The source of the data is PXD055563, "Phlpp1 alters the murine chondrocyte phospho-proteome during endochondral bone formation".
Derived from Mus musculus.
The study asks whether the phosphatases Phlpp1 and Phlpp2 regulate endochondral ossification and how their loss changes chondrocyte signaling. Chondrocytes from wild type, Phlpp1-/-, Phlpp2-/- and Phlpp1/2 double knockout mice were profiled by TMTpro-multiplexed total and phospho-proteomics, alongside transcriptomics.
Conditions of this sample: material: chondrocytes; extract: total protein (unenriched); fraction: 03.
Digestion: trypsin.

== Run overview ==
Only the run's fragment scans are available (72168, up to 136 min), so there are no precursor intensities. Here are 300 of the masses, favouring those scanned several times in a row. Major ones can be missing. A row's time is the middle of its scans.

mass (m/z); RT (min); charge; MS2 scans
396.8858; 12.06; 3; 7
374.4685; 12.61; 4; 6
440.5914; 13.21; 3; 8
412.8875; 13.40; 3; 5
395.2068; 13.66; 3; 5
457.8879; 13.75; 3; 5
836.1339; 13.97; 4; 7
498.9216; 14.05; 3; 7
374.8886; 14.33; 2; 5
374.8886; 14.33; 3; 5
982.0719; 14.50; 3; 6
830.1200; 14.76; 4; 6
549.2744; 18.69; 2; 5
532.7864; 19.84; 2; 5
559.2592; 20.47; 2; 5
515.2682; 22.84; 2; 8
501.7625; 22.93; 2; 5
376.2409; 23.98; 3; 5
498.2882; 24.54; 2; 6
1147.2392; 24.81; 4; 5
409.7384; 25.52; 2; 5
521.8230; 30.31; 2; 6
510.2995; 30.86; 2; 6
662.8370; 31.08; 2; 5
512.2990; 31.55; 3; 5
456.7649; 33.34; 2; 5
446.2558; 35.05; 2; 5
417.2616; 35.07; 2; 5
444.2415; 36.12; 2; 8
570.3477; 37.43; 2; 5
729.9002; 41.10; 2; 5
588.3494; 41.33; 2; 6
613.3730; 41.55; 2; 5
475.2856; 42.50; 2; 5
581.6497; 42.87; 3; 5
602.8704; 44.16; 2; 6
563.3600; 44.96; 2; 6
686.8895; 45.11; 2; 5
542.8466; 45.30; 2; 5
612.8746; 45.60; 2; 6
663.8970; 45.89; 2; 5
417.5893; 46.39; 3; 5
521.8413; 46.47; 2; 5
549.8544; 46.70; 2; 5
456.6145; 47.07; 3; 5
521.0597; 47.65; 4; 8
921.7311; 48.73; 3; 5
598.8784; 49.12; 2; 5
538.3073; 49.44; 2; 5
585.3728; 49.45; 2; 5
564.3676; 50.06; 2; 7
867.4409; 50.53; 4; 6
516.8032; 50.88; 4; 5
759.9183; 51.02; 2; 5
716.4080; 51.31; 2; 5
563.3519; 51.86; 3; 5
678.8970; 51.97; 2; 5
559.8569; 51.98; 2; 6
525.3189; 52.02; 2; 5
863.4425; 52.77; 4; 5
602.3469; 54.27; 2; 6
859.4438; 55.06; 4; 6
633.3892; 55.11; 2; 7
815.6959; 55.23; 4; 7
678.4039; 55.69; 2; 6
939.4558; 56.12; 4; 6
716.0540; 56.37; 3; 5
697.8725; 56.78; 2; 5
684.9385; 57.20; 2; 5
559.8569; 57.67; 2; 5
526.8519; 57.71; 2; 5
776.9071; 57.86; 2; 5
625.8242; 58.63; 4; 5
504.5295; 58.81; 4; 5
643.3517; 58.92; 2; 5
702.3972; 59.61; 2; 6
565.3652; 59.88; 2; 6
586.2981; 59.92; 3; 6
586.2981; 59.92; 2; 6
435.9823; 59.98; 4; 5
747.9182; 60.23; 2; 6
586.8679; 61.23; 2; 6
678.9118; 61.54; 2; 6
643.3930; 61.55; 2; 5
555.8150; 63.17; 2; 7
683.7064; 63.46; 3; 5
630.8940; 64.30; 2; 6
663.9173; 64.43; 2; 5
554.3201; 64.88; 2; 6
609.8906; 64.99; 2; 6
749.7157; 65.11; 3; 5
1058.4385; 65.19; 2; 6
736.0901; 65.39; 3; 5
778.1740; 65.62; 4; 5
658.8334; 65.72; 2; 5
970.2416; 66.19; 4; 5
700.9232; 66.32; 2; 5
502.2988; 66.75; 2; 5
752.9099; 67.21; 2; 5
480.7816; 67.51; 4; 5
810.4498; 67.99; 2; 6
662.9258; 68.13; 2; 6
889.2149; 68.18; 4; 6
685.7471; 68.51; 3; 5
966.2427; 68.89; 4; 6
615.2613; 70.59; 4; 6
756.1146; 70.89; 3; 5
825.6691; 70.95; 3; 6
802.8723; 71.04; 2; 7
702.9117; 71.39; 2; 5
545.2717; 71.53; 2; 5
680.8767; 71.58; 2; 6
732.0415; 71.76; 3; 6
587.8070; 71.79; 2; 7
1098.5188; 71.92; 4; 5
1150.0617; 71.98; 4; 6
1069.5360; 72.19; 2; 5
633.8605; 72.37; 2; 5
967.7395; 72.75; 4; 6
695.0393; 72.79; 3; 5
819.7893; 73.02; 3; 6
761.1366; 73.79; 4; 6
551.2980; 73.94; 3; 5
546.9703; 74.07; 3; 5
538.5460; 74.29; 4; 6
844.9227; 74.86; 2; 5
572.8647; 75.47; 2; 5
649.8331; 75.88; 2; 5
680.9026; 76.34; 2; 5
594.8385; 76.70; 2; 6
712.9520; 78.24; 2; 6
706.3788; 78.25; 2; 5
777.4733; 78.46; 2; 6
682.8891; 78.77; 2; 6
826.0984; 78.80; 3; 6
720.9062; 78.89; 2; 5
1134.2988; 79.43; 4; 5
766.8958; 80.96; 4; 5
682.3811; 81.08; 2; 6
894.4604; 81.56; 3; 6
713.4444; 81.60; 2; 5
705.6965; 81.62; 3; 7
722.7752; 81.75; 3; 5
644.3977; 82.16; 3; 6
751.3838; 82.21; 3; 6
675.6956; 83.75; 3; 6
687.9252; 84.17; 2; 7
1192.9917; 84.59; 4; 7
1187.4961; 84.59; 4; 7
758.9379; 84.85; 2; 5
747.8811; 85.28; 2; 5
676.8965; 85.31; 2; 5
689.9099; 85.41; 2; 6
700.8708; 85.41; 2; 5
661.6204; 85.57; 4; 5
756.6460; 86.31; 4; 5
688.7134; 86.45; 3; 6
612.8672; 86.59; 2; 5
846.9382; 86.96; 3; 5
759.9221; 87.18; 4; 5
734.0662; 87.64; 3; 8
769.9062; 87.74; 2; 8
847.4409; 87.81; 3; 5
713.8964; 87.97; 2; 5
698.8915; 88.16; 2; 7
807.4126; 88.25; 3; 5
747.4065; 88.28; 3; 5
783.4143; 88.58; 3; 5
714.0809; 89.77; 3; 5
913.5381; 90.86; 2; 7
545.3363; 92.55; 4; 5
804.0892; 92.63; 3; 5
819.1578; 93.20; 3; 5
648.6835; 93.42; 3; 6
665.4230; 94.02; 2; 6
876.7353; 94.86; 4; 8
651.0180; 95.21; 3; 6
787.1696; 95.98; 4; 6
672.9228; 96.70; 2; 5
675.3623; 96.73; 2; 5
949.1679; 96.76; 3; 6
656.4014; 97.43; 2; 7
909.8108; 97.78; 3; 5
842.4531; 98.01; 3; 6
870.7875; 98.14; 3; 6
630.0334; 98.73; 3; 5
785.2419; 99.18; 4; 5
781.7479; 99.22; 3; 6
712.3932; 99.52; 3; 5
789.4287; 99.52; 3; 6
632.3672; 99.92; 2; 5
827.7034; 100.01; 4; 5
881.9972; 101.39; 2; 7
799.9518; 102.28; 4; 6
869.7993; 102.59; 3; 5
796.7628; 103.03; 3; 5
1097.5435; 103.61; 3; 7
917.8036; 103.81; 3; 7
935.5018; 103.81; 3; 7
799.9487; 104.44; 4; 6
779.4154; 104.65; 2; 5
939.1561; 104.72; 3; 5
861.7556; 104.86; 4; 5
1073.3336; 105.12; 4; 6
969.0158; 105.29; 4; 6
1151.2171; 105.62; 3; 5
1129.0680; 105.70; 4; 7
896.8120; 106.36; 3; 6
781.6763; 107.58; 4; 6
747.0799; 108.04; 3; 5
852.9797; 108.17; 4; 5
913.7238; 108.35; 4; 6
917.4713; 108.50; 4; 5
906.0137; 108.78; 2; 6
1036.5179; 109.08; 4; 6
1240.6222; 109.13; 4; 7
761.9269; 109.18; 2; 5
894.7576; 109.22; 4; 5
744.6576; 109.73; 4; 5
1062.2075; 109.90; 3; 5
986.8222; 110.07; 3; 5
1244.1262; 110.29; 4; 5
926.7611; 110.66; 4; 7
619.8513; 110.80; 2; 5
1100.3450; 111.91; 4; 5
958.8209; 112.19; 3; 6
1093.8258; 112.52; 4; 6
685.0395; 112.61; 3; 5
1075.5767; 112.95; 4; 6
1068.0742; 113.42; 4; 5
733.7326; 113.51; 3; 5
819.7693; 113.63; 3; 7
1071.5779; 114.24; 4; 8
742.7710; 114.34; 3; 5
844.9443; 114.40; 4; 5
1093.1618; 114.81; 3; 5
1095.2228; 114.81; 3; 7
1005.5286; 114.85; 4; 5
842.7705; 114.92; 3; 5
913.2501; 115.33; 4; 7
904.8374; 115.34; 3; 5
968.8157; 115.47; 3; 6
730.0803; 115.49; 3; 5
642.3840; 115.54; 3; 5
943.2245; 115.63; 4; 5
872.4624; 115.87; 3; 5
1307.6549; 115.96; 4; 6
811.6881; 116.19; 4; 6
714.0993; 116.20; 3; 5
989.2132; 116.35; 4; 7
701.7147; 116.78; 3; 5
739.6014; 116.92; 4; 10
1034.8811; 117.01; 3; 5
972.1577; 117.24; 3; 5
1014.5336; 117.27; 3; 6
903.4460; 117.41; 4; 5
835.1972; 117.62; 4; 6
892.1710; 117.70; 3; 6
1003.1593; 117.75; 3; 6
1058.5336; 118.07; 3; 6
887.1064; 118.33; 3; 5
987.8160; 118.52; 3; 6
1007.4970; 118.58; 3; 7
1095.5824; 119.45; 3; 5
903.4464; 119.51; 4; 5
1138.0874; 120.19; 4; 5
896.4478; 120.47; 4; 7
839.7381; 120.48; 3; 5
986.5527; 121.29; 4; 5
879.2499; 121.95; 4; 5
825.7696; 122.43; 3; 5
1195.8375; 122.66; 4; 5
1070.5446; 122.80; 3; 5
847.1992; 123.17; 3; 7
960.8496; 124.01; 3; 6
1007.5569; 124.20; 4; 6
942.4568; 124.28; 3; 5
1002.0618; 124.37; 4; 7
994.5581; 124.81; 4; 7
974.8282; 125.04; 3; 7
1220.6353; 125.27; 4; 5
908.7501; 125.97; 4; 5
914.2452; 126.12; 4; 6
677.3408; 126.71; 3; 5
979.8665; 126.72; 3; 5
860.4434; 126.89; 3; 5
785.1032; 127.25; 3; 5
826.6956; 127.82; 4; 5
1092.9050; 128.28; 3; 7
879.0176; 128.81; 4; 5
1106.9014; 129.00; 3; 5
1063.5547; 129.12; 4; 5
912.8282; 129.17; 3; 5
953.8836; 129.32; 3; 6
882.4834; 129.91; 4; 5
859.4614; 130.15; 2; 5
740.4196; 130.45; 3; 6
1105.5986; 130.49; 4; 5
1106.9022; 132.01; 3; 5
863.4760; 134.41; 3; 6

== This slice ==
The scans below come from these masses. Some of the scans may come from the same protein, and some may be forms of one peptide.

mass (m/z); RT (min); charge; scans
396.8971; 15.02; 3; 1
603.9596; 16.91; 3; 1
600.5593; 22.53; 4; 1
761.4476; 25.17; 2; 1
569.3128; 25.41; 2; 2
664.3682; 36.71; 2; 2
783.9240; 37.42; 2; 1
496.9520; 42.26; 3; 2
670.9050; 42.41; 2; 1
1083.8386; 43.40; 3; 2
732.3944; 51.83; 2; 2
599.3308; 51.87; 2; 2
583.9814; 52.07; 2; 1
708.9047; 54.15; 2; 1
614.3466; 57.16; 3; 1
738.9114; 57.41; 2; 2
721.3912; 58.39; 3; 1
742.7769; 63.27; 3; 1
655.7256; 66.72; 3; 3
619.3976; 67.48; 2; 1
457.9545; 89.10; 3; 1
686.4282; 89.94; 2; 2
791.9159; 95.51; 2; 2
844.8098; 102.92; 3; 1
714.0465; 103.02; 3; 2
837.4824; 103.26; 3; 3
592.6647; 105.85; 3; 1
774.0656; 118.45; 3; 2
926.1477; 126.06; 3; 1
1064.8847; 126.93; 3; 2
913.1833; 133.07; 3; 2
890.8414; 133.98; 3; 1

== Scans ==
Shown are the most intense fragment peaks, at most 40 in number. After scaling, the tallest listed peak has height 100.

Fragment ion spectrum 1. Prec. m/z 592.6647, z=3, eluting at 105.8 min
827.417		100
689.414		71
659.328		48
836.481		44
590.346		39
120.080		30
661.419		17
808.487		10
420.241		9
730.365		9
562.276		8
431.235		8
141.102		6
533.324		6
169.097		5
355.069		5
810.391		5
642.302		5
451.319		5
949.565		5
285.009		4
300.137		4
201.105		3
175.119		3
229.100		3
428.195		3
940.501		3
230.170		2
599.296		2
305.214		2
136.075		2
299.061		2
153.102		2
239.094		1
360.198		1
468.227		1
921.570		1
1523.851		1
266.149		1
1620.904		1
Peptide matches:
1) (tmtpro)-DLGVFIPAPMAQGR: 99%
From: Eukaryotic translation initiation factor 4 gamma 2 (Eif4g2, Q62448)
Identified fragments:
- immonium F, 120.08
- internal PA-CO, 141.10
- internal PA, 169.10
- y1, 175.12
- internal PM-CO, 201.11
- internal PM, 229.10
- internal PAP, 266.15
- internal APM, 300.14
- intact tag, 305.21
- y3, 360.20
- b1, 420.24
- internal PMAQ, 428.20
- y4, 431.24
- internal PAPMA, 468.23
- b2, 533.32
- y5, 562.28
- b3, 590.35
- y6-NH3, 642.30
- y6, 659.33
- a4, 661.42
- b4, 689.41
- y7, 730.37
- a5, 808.49
- y8-NH3, 810.39
- y8, 827.42
- b5, 836.48
- a6, 921.57
- y9, 940.50
- b6, 949.57

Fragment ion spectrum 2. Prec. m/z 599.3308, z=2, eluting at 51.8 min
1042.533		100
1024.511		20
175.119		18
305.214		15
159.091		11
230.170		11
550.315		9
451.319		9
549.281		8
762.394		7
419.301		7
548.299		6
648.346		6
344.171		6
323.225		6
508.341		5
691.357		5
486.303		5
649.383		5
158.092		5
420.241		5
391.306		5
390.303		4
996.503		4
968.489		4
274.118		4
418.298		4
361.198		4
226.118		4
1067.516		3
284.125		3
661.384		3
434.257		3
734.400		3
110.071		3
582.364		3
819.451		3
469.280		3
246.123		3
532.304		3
Peptide matches:
1) (tmtpro)-GSTVTSWR: 99%
From: LIM domain only 7 (Lmo7, A0AAQ4VMV9)
Identified fragments:
- y1-NH3, 158.09
- immonium W, 159.09
- y1, 175.12
- intact tag, 305.21
- y2-NH3, 344.17
- y2, 361.20
- b3-H2O, 532.30
- y4, 549.28
- b3, 550.32
- y5, 648.35
- b4, 649.38
- b6-H2O, 819.45

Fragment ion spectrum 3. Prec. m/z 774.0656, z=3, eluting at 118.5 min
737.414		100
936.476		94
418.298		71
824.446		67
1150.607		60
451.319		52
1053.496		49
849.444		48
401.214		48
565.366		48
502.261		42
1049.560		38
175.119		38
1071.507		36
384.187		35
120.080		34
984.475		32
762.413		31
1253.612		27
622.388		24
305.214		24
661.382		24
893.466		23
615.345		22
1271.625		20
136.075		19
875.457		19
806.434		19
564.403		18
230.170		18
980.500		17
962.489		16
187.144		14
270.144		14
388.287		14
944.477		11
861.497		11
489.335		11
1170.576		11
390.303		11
Peptide matches:
1) (tmtpro)-LFGDSC(cam)SVTLSSFLTPER: 99%
From: Alpha-mannosidase 2C1 (Man2c1, Q91W89)
Identified fragments:
- immonium F, 120.08
- y1, 175.12
- intact tag, 305.21
- y3-NH3, 384.19
- a1, 390.30
- y3, 401.21
- b1, 418.30
- y4, 502.26
- b2, 565.37
- y5, 615.35
- b3, 622.39
- b4, 737.41
- y6, 762.41
- b5-H2O, 806.43
- b5, 824.45
- y7, 849.44
- y8, 936.48
- b6, 984.48
- y9, 1049.56
- b7-H2O, 1053.50
- b7, 1071.51
- y10, 1150.61
- b8, 1170.58
- b9-H2O, 1253.61
- b9, 1271.63

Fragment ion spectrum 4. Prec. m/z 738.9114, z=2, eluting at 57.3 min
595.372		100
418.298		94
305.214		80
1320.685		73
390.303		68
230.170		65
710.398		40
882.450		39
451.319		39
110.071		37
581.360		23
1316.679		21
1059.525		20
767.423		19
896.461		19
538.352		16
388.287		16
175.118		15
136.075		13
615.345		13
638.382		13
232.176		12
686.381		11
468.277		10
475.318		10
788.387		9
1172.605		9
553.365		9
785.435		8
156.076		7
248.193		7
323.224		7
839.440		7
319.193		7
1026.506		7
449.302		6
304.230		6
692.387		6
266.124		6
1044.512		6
Peptide matches:
1) (tmtpro)-IYGEN(deam)GSK(tmtpro): 99%
From: LIM domain only 7 (Lmo7, A0AAQ4VMV9)
Identified fragments:
- immonium Y, 136.08
- intact tag, 305.21
- a1, 390.30
- b1, 418.30
- y1, 451.32
- y2, 538.35
- a2, 553.37
- b2, 581.36
- y3, 595.37
- b3, 638.38
- y4-H2O, 692.39
- y4, 710.40
- b4, 767.42
- y5, 839.44
- b5, 882.45
- y6, 896.46
- b7, 1026.51
- y7, 1059.53

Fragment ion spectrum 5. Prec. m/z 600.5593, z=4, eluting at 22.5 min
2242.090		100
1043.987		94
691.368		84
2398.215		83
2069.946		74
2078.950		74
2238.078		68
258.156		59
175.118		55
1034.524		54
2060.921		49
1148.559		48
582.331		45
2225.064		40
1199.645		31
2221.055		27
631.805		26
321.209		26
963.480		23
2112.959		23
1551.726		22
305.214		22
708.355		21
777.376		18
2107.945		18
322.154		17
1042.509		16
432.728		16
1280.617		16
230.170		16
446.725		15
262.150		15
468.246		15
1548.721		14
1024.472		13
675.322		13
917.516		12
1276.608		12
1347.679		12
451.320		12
Peptide matches:
1) (tmtpro)-RDDNSAANNSANEK(tmtpro)ER: 99%
From: Eukaryotic translation initiation factor 4 gamma 2 (Eif4g2, Q62448)
Identified fragments:
- y1, 175.12
- intact tag, 305.21
- b5++, 446.73
- b9++, 631.81
- b10++, 675.32
- b3, 691.37
- b6, 963.48
- b7, 1034.52
- b8, 1148.56

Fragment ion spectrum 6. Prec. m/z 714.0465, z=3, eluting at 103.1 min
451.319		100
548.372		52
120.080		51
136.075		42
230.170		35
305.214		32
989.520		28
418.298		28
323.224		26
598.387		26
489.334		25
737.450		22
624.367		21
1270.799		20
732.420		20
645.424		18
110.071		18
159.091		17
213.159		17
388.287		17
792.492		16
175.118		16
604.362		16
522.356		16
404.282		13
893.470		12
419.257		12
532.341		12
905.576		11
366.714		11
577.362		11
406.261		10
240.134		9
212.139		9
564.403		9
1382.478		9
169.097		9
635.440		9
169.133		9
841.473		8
Peptide matches:
1) (tmtpro)-LAN(deam)QAADYFGDAFK(tmtpro): 99%
From: Programmed cell death 6-interacting protein (Pdcd6ip, Q9WU78)
Identified fragments:
- immonium F, 120.08
- immonium Y, 136.08
- intact tag, 305.21
- b1, 418.30
- y1, 451.32
- b2, 489.33
- y2, 598.39
- b3, 604.36
- b4, 732.42
- y5, 841.47
- b7, 989.52

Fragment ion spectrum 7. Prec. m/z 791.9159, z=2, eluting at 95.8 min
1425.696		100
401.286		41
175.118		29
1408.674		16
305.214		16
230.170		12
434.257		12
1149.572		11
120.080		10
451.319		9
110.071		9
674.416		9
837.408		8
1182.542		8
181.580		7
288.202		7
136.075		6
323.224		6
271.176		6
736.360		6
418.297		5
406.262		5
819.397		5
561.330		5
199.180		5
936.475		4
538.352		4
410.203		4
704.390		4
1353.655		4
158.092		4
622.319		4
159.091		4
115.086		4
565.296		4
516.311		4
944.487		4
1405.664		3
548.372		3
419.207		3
Peptide matches:
1) (tmtpro)-EMGNTVMDIIR: 99%
From: CD82 antigen (Cd82, P40237)
Identified fragments:
- y1-NH3, 158.09
- y1, 175.12
- y2-NH3, 271.18
- y2, 288.20
- intact tag, 305.21
- y3, 401.29
- a1, 406.26
- b1, 434.26
- y4, 516.31
- b2, 565.30
- b3, 622.32
- b4, 736.36
- b5-H2O, 819.40
- b5, 837.41
- b6, 936.48
- y8-NH3, 944.49
- y10, 1149.57
- b8, 1182.54

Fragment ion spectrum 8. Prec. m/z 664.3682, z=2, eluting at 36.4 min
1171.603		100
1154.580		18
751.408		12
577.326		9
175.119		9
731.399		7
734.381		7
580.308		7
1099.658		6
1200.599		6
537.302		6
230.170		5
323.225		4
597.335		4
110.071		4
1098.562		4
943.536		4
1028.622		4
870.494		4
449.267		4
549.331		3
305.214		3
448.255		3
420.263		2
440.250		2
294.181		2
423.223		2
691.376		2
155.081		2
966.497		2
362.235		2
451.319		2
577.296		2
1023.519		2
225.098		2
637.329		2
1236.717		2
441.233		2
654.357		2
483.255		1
Peptide matches:
1) (tmtpro)-GSQPGPPVER: 99%
From: Band 4.1-like protein 2 (Epb41l2, O70318)
Identified fragments:
- y1, 175.12
- internal PPV, 294.18
- intact tag, 305.21
- b1, 362.24
- internal PPVE, 423.22
- internal PGPPV, 448.26
- b2, 449.27
- y4-NH3, 483.26
- a3, 549.33
- internal PGPPVE, 577.30
- b3, 577.33
- y5-NH3, 580.31
- y5, 597.34
- y6-NH3, 637.33
- y6, 654.36
- b5, 731.40
- y7-NH3, 734.38
- y7, 751.41
- y9, 966.50

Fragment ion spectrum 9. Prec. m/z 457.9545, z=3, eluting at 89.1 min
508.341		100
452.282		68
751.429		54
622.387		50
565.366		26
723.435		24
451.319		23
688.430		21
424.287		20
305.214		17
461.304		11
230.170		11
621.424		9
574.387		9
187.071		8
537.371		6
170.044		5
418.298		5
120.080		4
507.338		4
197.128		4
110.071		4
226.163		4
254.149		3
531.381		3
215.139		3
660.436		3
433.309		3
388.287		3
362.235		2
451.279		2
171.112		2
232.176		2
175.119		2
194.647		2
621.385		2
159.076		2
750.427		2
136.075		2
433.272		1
Peptide matches:
1) (tmtpro)-FIGELGK(tmtpro): 99%
From: Eukaryotic translation initiation factor 4 gamma 2 (Eif4g2, Q62448)
Identified fragments:
- immonium F, 120.08
- internal GE-CO, 159.08
- internal IG, 171.11
- internal GE, 187.07
- y1++, 226.16
- intact tag, 305.21
- a1, 424.29
- y1-H2O, 433.31
- y1, 451.32
- b1, 452.28
- y2, 508.34
- a2, 537.37
- b2, 565.37
- y3, 621.42
- b3, 622.39
- a4, 723.44
- b4, 751.43

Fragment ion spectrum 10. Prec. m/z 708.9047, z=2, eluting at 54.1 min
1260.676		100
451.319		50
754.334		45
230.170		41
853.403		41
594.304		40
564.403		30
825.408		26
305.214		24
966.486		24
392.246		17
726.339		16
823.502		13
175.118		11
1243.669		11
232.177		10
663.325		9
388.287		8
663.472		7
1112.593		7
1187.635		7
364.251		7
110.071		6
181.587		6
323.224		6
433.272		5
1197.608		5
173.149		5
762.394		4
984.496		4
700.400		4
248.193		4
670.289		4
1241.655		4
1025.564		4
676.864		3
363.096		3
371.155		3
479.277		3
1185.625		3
Peptide matches:
1) (tmtpro)-SSDC(cam)VIK(tmtpro): 85%
2) (tmtpro)-SSDC(cam)VLK(tmtpro): 15%
From: Zinc finger protein 330 (Znf330, Q922H9) (or a close relative)
Identified fragments for the leading candidate:
- intact tag, 305.21
- internal SDC(cam), 363.10
- a1, 364.25
- b1, 392.25
- y1, 451.32
- b2, 479.28
- y2, 564.40
- b3, 594.30
- y3, 663.47
- a4, 726.34
- b4, 754.33
- y4, 823.50
- a5, 825.41
- b5, 853.40
- b6, 966.49
- y6, 1025.56

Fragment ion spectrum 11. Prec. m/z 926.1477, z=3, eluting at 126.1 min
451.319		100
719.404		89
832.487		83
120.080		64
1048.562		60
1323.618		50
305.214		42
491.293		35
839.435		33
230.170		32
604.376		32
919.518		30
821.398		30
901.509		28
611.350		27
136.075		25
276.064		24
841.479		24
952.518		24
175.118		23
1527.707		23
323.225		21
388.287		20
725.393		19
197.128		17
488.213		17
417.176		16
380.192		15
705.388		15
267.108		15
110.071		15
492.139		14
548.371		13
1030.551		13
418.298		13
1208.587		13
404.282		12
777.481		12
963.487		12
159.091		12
Peptide matches:
1) (tmtpro)-WIDLSEC(cam)DFGLALLNNC(cam)K(tmtpro): 99%
From: Alpha-mannosidase 2C1 (Man2c1, Q91W89)
Identified fragments:
- immonium F, 120.08
- immonium W, 159.09
- internal C(cam)D, 276.06
- intact tag, 305.21
- y1, 451.32
- b1, 491.29
- internal SEC(cam)D, 492.14
- b2, 604.38
- y2, 611.35
- b3, 719.40
- y3, 725.39
- b4, 832.49
- y4, 839.44
- b5-H2O, 901.51
- b5, 919.52
- y5, 952.52
- b6-H2O, 1030.55
- b6, 1048.56
- b7, 1208.59
- b8, 1323.62
- b10, 1527.71

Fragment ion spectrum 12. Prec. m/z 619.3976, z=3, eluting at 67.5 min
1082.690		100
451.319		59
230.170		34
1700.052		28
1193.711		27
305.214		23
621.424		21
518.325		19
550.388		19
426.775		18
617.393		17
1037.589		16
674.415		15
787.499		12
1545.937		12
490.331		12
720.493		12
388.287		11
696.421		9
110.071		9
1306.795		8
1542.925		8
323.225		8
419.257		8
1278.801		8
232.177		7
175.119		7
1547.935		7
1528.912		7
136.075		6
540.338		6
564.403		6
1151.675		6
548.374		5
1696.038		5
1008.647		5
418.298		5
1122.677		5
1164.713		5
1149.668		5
Peptide matches:
1) (tmtpro)-K(tmtpro)DINNIVK(tmtpro): 99%
From: COP9 signalosome complex subunit 7b (Cops7b, Q8BV13)
Identified fragments:
- intact tag, 305.21
- b2++, 426.78
- y1, 451.32
- b4++, 540.34
- y2, 550.39
- b5, 1193.71
- a6, 1278.80
- b6, 1306.80

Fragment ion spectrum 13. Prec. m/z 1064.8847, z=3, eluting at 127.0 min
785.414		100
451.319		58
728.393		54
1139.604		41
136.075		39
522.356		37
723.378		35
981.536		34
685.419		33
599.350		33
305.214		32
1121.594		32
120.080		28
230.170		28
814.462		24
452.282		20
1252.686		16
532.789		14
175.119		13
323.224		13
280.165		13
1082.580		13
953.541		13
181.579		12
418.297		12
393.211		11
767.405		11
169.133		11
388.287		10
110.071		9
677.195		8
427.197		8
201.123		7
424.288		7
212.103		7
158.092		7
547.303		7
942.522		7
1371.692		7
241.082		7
Peptide matches:
1) (tmtpro)-FFEGPVTGIFSGYVNSMLQEYAK(tmtpro): 90%
From: Exportin-2 (Cse1l, Q9ERK4)
Identified fragments:
- immonium F, 120.08
- immonium Y, 136.08
- internal VT, 201.12
- intact tag, 305.21
- a1, 424.29
- y1, 451.32
- b1, 452.28
- y2, 522.36
- b2, 599.35
- y3, 685.42
- b3, 728.39
- b4-H2O, 767.41
- b4, 785.41
- y4, 814.46
- y5, 942.52
- a6, 953.54
- b6, 981.54
- b7, 1082.58
- b8-H2O, 1121.59
- b8, 1139.60
- b9, 1252.69

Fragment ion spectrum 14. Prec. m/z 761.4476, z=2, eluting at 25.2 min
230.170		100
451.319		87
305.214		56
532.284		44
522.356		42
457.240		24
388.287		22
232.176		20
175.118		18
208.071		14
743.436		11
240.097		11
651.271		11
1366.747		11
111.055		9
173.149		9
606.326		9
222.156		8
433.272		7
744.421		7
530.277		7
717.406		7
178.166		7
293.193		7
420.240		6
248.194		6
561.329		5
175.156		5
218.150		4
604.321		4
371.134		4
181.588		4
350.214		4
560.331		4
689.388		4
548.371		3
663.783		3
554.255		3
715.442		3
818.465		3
Peptide matches: not identified

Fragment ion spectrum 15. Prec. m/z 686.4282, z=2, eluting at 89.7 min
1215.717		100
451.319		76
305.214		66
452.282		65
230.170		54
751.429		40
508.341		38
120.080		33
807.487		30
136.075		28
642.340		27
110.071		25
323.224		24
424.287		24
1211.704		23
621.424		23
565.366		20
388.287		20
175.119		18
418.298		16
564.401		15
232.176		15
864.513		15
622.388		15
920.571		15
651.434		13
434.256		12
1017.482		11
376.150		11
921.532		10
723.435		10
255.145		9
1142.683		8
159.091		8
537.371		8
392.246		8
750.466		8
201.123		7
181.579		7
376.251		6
Same neutral mass as scan 9, at another charge. Shared peaks include scan 9's b1, b2, b3, b4, y1, y2 and y3.
Peptide matches:
1) (tmtpro)-FIGELGK(tmtpro): 99%
From: Eukaryotic translation initiation factor 4 gamma 2 (Eif4g2, Q62448)
Identified fragments:
- immonium F, 120.08
- intact tag, 305.21
- a1, 424.29
- y1, 451.32
- b1, 452.28
- y2, 508.34
- a2, 537.37
- b2, 565.37
- y3, 621.42
- b3, 622.39
- a4, 723.44
- y4, 750.47
- b4, 751.43
- y5, 807.49
- b5, 864.51
- y6, 920.57
- b6, 921.53

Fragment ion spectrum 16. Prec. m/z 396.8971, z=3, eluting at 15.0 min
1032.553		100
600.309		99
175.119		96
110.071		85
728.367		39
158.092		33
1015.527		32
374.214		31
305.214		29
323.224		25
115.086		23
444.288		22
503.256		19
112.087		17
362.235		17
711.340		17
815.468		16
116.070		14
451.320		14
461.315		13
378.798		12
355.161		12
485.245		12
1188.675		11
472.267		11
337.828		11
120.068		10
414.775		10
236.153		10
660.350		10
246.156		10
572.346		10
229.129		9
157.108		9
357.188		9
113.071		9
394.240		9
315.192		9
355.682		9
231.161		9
Peptide matches:
1) (tmtpro)-RQPEQAR: 99%
From: Rho GTPase-activating protein 44 (Arhgap44, Q5SSM3)
Identified fragments:
- immonium R-NH3, 112.09
- y1-H2O, 157.11
- y1-NH3, 158.09
- y1, 175.12
- y2-NH3, 229.13
- b1++, 231.16
- y2, 246.16
- intact tag, 305.21
- internal QPE, 355.16
- y6-H2O++, 355.68
- y3-NH3, 357.19
- y3, 374.21
- b1, 461.32
- b5++, 472.27
- y4-H2O, 485.25
- y4, 503.26
- b2-NH3, 572.35
- y5, 600.31
- y6-NH3, 711.34
- y6, 728.37
- b4, 815.47
- prec, 1188.68

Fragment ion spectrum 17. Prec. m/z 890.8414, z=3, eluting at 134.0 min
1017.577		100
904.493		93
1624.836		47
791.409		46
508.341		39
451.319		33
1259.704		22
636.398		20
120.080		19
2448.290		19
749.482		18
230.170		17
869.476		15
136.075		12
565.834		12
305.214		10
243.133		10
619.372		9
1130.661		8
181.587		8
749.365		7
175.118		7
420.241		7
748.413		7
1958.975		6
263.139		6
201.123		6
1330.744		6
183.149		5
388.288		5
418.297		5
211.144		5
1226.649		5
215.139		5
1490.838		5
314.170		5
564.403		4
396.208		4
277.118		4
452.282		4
Peptide matches:
1) (tmtpro)-ELEDLIIEAVYTDIIQGK(tmtpro): 98%
From: COP9 signalosome complex subunit 7b (Cops7b, Q8BV13)
Identified fragments:
- immonium Y, 136.08
- internal LE-CO, 215.14
- internal LE, 243.13
- internal VY, 263.14
- intact tag, 305.21
- internal IEA, 314.17
- y1, 451.32
- y2, 508.34
- y3-NH3, 619.37
- y3, 636.40
- y4, 749.48
- b4, 791.41
- b5, 904.49
- b6, 1017.58
- b7, 1130.66
- b8, 1259.70
- b9, 1330.74

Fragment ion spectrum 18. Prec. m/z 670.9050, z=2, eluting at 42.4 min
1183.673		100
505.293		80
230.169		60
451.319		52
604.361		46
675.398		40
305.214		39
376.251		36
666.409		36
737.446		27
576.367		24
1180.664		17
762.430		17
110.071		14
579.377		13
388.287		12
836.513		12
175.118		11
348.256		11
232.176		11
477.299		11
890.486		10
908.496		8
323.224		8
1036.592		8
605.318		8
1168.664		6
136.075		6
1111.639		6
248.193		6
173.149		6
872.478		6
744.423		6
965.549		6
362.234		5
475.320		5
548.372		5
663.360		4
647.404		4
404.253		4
Peptide matches:
1) (tmtpro)-AEVASQK(tmtpro): 99%
From: Band 4.1-like protein 2 (Epb41l2, O70318)
Identified fragments:
- intact tag, 305.21
- a1, 348.26
- b1, 376.25
- y1, 451.32
- a2, 477.30
- b2, 505.29
- a3, 576.37
- y2, 579.38
- b3, 604.36
- a4, 647.40
- y3, 666.41
- b4, 675.40
- y4, 737.45
- b5-H2O, 744.42
- b5, 762.43
- y5, 836.51
- b6-H2O, 872.48
- b6, 890.49
- y6, 965.55

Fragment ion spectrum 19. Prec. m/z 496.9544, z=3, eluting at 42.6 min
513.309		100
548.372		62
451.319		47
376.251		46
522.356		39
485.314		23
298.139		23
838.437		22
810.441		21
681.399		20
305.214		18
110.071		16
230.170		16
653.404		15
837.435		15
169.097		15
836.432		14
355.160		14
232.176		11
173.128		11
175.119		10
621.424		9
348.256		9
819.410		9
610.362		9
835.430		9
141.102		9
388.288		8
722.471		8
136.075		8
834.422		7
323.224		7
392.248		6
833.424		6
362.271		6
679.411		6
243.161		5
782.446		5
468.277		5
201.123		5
Peptide matches:
1) (tmtpro)-AHPAEMPK(tmtpro): 99%
From: LIM domain only 7 (Lmo7, A0AAQ4VMV9)
Identified fragments:
- immonium H, 110.07
- internal PA-CO, 141.10
- internal PA, 169.10
- internal PAE, 298.14
- intact tag, 305.21
- a1, 348.26
- b1, 376.25
- y1, 451.32
- a2, 485.31
- b2, 513.31
- y2, 548.37
- b3, 610.36
- a4, 653.40
- y3, 679.41
- b4, 681.40
- a5, 782.45
- b5, 810.44

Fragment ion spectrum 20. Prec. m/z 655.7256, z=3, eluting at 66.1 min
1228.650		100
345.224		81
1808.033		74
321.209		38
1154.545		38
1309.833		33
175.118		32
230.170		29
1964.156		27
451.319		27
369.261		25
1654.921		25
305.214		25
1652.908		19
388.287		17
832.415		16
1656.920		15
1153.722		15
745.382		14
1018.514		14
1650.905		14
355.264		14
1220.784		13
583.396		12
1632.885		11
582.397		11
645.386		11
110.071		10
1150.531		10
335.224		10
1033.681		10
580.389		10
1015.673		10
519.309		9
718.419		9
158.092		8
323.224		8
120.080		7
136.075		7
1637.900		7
Peptide matches:
1) (tmtpro)-K(tmtpro)PLSVSPSTDGLR: 99%
From: Isoform 2 of Sorbin and SH3 domain-containing protein 2 (Sorbs2, Q3UTJ2-2) (or a close relative)
Identified fragments:
- y1-NH3, 158.09
- y1, 175.12
- intact tag, 305.21
- y3, 345.22
- b1++, 369.26
- y7, 745.38
- y8, 832.42
- y10, 1018.51
- b6, 1220.78
- y12, 1228.65

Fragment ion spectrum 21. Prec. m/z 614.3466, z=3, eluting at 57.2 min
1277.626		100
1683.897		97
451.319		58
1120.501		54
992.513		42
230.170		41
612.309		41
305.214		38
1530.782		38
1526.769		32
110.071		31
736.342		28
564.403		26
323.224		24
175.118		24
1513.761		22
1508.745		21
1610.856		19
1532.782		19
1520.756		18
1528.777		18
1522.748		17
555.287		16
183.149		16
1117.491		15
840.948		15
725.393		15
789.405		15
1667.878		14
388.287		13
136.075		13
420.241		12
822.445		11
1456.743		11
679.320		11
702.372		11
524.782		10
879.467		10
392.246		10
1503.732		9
Peptide matches:
1) (tmtpro)-ERESLENDLK(tmtpro): 90%
From: Programmed cell death 6-interacting protein (Pdcd6ip, Q9WU78)
Identified fragments:
- intact tag, 305.21
- y1, 451.32
- b6++, 524.78
- y2, 564.40
- b3-NH3, 702.37
- b4-NH3, 789.41
- b8, 1277.63

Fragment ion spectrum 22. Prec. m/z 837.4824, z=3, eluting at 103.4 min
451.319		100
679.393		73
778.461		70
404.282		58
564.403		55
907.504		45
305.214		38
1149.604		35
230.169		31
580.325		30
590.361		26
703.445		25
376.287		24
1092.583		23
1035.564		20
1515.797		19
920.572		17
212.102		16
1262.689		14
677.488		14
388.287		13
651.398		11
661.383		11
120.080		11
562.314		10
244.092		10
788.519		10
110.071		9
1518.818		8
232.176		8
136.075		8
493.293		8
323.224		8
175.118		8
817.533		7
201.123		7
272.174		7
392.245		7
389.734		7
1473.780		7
Peptide matches:
1) (tmtpro)-STSVVEQGGIQTVDQLIK(tmtpro): 99%
From: Programmed cell death 6-interacting protein (Pdcd6ip, Q9WU78)
Identified fragments:
- internal TV, 201.12
- internal DQ, 244.09
- intact tag, 305.21
- b1, 392.25
- y1, 451.32
- b2, 493.29
- b3-H2O, 562.31
- y2, 564.40
- b3, 580.33
- a4, 651.40
- b4-H2O, 661.38
- y3, 677.49
- b4, 679.39
- b5, 778.46
- y4-NH3, 788.52
- b6, 907.50
- y5, 920.57
- b7, 1035.56
- b8, 1092.58
- b9, 1149.60
- b10, 1262.69
- b12-H2O, 1473.78

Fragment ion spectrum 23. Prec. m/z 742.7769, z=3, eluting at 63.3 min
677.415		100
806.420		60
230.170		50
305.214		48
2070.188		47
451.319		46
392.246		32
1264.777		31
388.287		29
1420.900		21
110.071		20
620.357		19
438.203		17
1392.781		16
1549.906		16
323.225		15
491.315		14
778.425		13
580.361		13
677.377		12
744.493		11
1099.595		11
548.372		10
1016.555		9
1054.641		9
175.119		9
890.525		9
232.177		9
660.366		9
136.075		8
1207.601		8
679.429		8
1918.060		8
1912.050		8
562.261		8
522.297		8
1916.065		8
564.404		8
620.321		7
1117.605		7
Peptide matches:
1) (tmtpro)-SVEGEPLTK(tmtpro)PEK(tmtpro): 99%
From: Zinc finger transcription factor Trps1 (Trps1, Q925H1)
Identified fragments:
- intact tag, 305.21
- b1, 392.25
- y1, 451.32
- b2, 491.32
- y2, 580.36
- b3, 620.36
- b4, 677.38
- y3, 677.42
- internal PLTK(tmtpro), 744.49
- a5, 778.43
- b5, 806.42
- b7, 1016.56
- b8-H2O, 1099.60
- b8, 1117.61
- y7, 1420.90
- b9, 1549.91

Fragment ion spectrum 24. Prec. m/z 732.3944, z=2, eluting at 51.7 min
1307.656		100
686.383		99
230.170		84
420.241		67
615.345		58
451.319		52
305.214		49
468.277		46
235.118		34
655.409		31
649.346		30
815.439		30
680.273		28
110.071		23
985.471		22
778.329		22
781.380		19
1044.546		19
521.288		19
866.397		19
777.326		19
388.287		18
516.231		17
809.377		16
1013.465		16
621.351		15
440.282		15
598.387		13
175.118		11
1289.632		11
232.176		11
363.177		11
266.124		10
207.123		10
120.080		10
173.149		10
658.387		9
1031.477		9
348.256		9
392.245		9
Peptide matches:
1) (tmtpro)-DTQC(cam)GFK(tmtpro): 99%
From: Dolichyl-phosphate beta-glucosyltransferase (Alg5, Q9DB25)
Identified fragments:
- immonium F, 120.08
- intact tag, 305.21
- a1, 392.25
- b1, 420.24
- y1, 451.32
- b2, 521.29
- y2, 598.39
- a3, 621.35
- b3, 649.35
- y3, 655.41
- a4, 781.38
- b4, 809.38
- y4, 815.44
- b5, 866.40
- a6, 985.47
- b6, 1013.47
- y6, 1044.55

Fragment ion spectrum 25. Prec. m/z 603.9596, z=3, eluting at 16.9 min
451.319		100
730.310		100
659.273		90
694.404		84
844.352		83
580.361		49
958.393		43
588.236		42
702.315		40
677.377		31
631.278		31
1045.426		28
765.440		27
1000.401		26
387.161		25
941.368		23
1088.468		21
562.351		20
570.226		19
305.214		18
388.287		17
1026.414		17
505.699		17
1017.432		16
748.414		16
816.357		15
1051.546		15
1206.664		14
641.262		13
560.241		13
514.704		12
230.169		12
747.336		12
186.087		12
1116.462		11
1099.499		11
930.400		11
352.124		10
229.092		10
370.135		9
Peptide matches:
1) RDDNSAANNSANEK(tmtpro): 99%
From: Eukaryotic translation initiation factor 4 gamma 2 (Eif4g2, Q62448)
Identified fragments:
- internal AN, 186.09
- internal NN, 229.09
- intact tag, 305.21
- b3-NH3, 370.14
- b3, 387.16
- y1, 451.32
- b10-NH3++, 514.70
- a5, 560.24
- y2-H2O, 562.35
- b5-H2O, 570.23
- y2, 580.36
- b5, 588.24
- a6, 631.28
- b6-H2O, 641.26
- b6, 659.27
- y3-NH3, 677.38
- y3, 694.40
- a7, 702.32
- b7, 730.31
- y4-NH3, 748.41
- y4, 765.44
- a8, 816.36
- b8, 844.35
- a9, 930.40
- b9-NH3, 941.37
- b9, 958.39
- a10, 1017.43
- b10, 1045.43
- a11, 1088.47
- b11, 1116.46

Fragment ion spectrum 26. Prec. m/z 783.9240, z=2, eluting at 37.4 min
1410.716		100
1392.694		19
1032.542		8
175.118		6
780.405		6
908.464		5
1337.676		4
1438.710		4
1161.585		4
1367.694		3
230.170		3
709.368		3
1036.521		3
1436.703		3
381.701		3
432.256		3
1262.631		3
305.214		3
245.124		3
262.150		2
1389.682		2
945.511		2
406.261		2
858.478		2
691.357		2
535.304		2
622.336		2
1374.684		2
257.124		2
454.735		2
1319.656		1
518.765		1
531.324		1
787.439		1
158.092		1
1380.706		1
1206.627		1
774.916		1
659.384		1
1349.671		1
Peptide matches:
1) (tmtpro)-TESSAQQVAVSR: 99%
From: Bromodomain-containing protein 2 (Brd2, Q7JJ13)
Identified fragments:
- y1-NH3, 158.09
- y1, 175.12
- y2-NH3, 245.12
- y2, 262.15
- intact tag, 305.21
- b1, 406.26
- y4, 432.26
- y5, 531.32
- b2, 535.30
- b3, 622.34
- y6, 659.38
- b4-H2O, 691.36
- b4, 709.37
- prec-H2O++, 774.92
- b5, 780.41
- y7, 787.44
- y8, 858.48
- b6, 908.46
- y9, 945.51
- y10, 1032.54
- b7, 1036.52
- y11, 1161.59
- b9, 1206.63

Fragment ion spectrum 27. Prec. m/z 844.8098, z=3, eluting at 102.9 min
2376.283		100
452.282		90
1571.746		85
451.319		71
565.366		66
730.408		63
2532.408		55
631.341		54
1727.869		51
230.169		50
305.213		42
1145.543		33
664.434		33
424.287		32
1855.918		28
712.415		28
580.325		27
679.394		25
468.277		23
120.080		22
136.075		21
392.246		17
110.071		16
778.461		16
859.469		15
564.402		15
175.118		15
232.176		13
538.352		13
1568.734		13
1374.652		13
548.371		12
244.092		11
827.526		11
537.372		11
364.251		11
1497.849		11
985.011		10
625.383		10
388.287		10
Against scan 22, the neutral mass is about 21.98 Da heavier. Recurring here: that scan's b1, b3, b4, b5, y1 and y2.
Peptide matches:
1) (tmtpro)-STSVVEQGGIQTVDQLIK(tmtpro) plus a sodium ion in place of a proton (+21.982 Da), site not determined: 90%
From: Programmed cell death 6-interacting protein (Pdcd6ip, Q9WU78)
Identified fragments:
- intact tag, 305.21
- a1, 364.25
- b1, 392.25
- y1, 451.32
- y2, 564.40
- b3, 580.33
- b4, 679.39
- b5, 778.46
- y11, 1497.85
- b14, 1727.87
- b15, 1855.92
- prec, 2532.41

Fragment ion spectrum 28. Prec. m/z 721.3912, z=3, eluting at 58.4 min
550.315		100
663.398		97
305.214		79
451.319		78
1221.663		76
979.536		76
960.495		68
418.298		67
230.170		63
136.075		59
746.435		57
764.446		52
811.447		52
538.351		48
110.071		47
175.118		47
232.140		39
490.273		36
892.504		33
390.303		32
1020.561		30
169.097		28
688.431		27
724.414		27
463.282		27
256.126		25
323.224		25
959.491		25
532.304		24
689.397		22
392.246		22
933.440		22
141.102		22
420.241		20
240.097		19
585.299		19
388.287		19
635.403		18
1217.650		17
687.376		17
Peptide matches:
1) (tmtpro)-SASLTQQYPASGESK(tmtpro): 99%
From: Zinc finger transcription factor Trps1 (Trps1, Q925H1)
Identified fragments:
- immonium Y, 136.08
- internal PA-CO, 141.10
- internal PA, 169.10
- intact tag, 305.21
- b1, 392.25
- y1, 451.32
- b2, 463.28
- y7++, 490.27
- b3-H2O, 532.30
- y2, 538.35
- b3, 550.32
- a4, 635.40
- b4, 663.40
- y4, 724.41
- b5-H2O, 746.44
- b5, 764.45
- y5, 811.45
- b6, 892.50
- y7, 979.54
- b7, 1020.56

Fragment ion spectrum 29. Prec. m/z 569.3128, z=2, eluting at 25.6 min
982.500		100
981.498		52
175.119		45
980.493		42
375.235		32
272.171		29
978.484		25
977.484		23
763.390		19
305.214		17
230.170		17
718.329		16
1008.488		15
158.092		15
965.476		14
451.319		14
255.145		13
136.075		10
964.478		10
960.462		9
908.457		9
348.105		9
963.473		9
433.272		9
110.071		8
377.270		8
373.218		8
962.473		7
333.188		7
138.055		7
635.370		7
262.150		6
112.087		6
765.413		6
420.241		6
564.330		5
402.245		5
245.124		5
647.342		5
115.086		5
Peptide matches:
1) (tmtpro)-QSQDLSR: 98%
From: Mitochondrial fission regulator 1-like (Mtfr1l, Q9CWE0)
Identified fragments:
- immonium R-NH3, 112.09
- y1-NH3, 158.09
- y1, 175.12
- y2-NH3, 245.12
- y2, 262.15
- intact tag, 305.21
- y3, 375.24
- b1, 433.27
- b4, 763.39

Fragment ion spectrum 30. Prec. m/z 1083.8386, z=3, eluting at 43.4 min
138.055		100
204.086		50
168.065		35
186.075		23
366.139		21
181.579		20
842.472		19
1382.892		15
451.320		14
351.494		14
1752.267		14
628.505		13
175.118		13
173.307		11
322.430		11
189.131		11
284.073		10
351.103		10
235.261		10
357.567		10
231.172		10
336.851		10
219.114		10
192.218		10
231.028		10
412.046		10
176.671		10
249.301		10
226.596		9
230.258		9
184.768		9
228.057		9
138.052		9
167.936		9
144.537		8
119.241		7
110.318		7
Peptide matches: unidentified

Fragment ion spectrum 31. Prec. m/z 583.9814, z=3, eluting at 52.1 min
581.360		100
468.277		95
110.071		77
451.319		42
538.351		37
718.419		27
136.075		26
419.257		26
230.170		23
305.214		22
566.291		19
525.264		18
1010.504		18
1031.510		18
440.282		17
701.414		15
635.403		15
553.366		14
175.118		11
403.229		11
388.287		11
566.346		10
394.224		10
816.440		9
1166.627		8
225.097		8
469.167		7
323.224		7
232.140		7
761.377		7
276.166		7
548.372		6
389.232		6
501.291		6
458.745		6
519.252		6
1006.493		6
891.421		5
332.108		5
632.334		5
Peptide matches:
1) (tmtpro)-YIHSEDYSK(tmtpro): 99%
From: CD82 antigen (Cd82, P40237)
Identified fragments:
- immonium H, 110.07
- immonium Y, 136.08
- internal HS, 225.10
- intact tag, 305.21
- internal SED, 332.11
- b4-H2O++, 394.22
- b4++, 403.23
- a1, 440.28
- y1, 451.32
- b5-H2O++, 458.75
- b1, 468.28
- internal HSED, 469.17
- b6++, 525.26
- y2, 538.35
- a2, 553.37
- b2, 581.36
- y3, 701.41
- b3, 718.42
- y4, 816.44
- b6-H2O, 1031.51

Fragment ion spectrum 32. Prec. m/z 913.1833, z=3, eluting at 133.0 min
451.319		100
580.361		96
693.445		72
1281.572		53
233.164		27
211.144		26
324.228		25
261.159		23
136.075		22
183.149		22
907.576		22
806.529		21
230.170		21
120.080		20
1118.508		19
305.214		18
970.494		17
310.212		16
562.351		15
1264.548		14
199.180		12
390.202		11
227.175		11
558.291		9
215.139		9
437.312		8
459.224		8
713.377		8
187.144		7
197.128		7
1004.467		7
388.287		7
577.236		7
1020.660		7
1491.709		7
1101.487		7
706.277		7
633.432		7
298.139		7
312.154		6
Peptide matches:
1) FLESVEGNQNYPLLLLTLLEK(tmtpro): 99%
From: Exportin-2 (Cse1l, Q9ERK4)
Identified fragments:
- immonium F, 120.08
- immonium Y, 136.08
- internal PL-CO, 183.15
- internal LT-CO, 187.14
- internal LT-H2O, 197.13
- internal LL-CO, 199.18
- internal PL, 211.14
- internal LT, 215.14
- internal LL, 227.18
- a2, 233.16
- b2, 261.16
- intact tag, 305.21
- internal PLL, 324.23
- b3, 390.20
- internal PLLL, 437.31
- y1, 451.32
- b4-H2O, 459.22
- b5-H2O, 558.29
- y2-H2O, 562.35
- y2, 580.36
- y3, 693.45
- y4, 806.53
- y5, 907.58
- b9, 1004.47
- y6, 1020.66
- b10-NH3, 1101.49
- b10, 1118.51
- b11-NH3, 1264.55
- b11, 1281.57
- b13, 1491.71

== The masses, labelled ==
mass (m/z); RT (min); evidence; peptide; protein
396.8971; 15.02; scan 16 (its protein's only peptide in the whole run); (tmtpro)-RQPEQAR; Arhgap44 (rests on one peptide)
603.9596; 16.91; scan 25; RDDNSAANNSANEK(tmtpro); Eif4g2
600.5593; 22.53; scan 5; (tmtpro)-RDDNSAANNSANEK(tmtpro)ER; Eif4g2
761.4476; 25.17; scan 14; unassigned; -
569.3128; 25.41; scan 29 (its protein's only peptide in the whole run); (tmtpro)-QSQDLSR; Mtfr1l (rests on one peptide)
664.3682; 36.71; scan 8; (tmtpro)-GSQPGPPVER; Epb41l2
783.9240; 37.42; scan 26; (tmtpro)-TESSAQQVAVSR; Brd2
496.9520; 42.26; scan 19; (tmtpro)-AHPAEMPK(tmtpro); Lmo7
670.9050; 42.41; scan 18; (tmtpro)-AEVASQK(tmtpro); Epb41l2
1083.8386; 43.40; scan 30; unassigned; -
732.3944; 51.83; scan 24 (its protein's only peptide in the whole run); (tmtpro)-DTQC(cam)GFK(tmtpro); Alg5 (rests on one peptide)
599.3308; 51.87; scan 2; (tmtpro)-GSTVTSWR; Lmo7
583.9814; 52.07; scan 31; (tmtpro)-YIHSEDYSK(tmtpro); Cd82
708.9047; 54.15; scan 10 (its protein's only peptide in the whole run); (tmtpro)-SSDC(cam)VIK(tmtpro); Znf330 (or a close relative) (rests on one peptide)
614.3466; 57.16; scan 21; (tmtpro)-ERESLENDLK(tmtpro); Pdcd6ip
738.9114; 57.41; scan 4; (tmtpro)-IYGEN(deam)GSK(tmtpro); Lmo7
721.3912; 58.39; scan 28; (tmtpro)-SASLTQQYPASGESK(tmtpro); Trps1
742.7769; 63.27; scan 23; (tmtpro)-SVEGEPLTK(tmtpro)PEK(tmtpro); Trps1
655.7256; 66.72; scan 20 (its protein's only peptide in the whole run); (tmtpro)-K(tmtpro)PLSVSPSTDGLR; Sorbs2 (or a close relative) (rests on one peptide)
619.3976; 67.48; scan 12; (tmtpro)-K(tmtpro)DINNIVK(tmtpro); Cops7b
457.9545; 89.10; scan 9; (tmtpro)-FIGELGK(tmtpro); Eif4g2
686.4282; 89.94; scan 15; (tmtpro)-FIGELGK(tmtpro); Eif4g2
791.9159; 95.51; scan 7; (tmtpro)-EMGNTVMDIIR; Cd82
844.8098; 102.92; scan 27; (tmtpro)-STSVVEQGGIQTVDQLIK(tmtpro) + a sodium ion in place of a proton (+21.982 Da) (site open); Pdcd6ip
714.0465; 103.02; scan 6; (tmtpro)-LAN(deam)QAADYFGDAFK(tmtpro); Pdcd6ip
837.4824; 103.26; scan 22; (tmtpro)-STSVVEQGGIQTVDQLIK(tmtpro); Pdcd6ip
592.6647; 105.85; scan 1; (tmtpro)-DLGVFIPAPMAQGR; Eif4g2
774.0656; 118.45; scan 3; (tmtpro)-LFGDSC(cam)SVTLSSFLTPER; Man2c1
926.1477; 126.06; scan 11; (tmtpro)-WIDLSEC(cam)DFGLALLNNC(cam)K(tmtpro); Man2c1
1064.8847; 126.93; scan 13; (tmtpro)-FFEGPVTGIFSGYVNSMLQEYAK(tmtpro); Cse1l
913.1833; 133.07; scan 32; FLESVEGNQNYPLLLLTLLEK(tmtpro); Cse1l
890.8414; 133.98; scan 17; (tmtpro)-ELEDLIIEAVYTDIIQGK(tmtpro); Cops7b

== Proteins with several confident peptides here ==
- Scans 1, 5, 9, 15 and 25: 4 peptides of Eukaryotic translation initiation factor 4 gamma 2 (Eif4g2, Q62448). These scans cover residues 58-73, 213-219 and 333-346 of its 906 residues.
- Scans 2, 4 and 19: 3 peptides of LIM domain only 7 (Lmo7, A0AAQ4VMV9). These scans cover residues 310-317, 406-413 and 449-456 of its 1347 residues.
- Scans 3 and 11: 2 peptides of Alpha-mannosidase 2C1 (Man2c1, Q91W89). These scans cover residues 35-52 and 854-871 of its 1039 residues.
- Scans 6, 21, 22 and 27: 3 peptides of Programmed cell death 6-interacting protein (Pdcd6ip, Q9WU78). These scans cover residues 216-229, 421-438 and 565-574 of its 869 residues.
- Scans 7 and 31: 2 peptides of CD82 antigen (Cd82, P40237). These scans cover residues 116-126 and 254-262 of its 266 residues.
- Scans 8 and 18: 2 peptides of Band 4.1-like protein 2 (Epb41l2, O70318). These scans cover residues 45-54 and 197-203 of its 988 residues.
- Scans 12 and 17: 2 peptides of COP9 signalosome complex subunit 7b (Cops7b, Q8BV13). These scans cover residues 127-144 and 165-172 of its 264 residues.
- Scans 13 and 32: 2 peptides of Exportin-2 (Cse1l, Q9ERK4). These scans cover residues 32-52 and 396-418 of its 971 residues.
- Scans 23 and 28: 2 peptides of Zinc finger transcription factor Trps1 (Trps1, Q925H1). These scans cover residues 489-500 and 863-877 of its 1281 residues.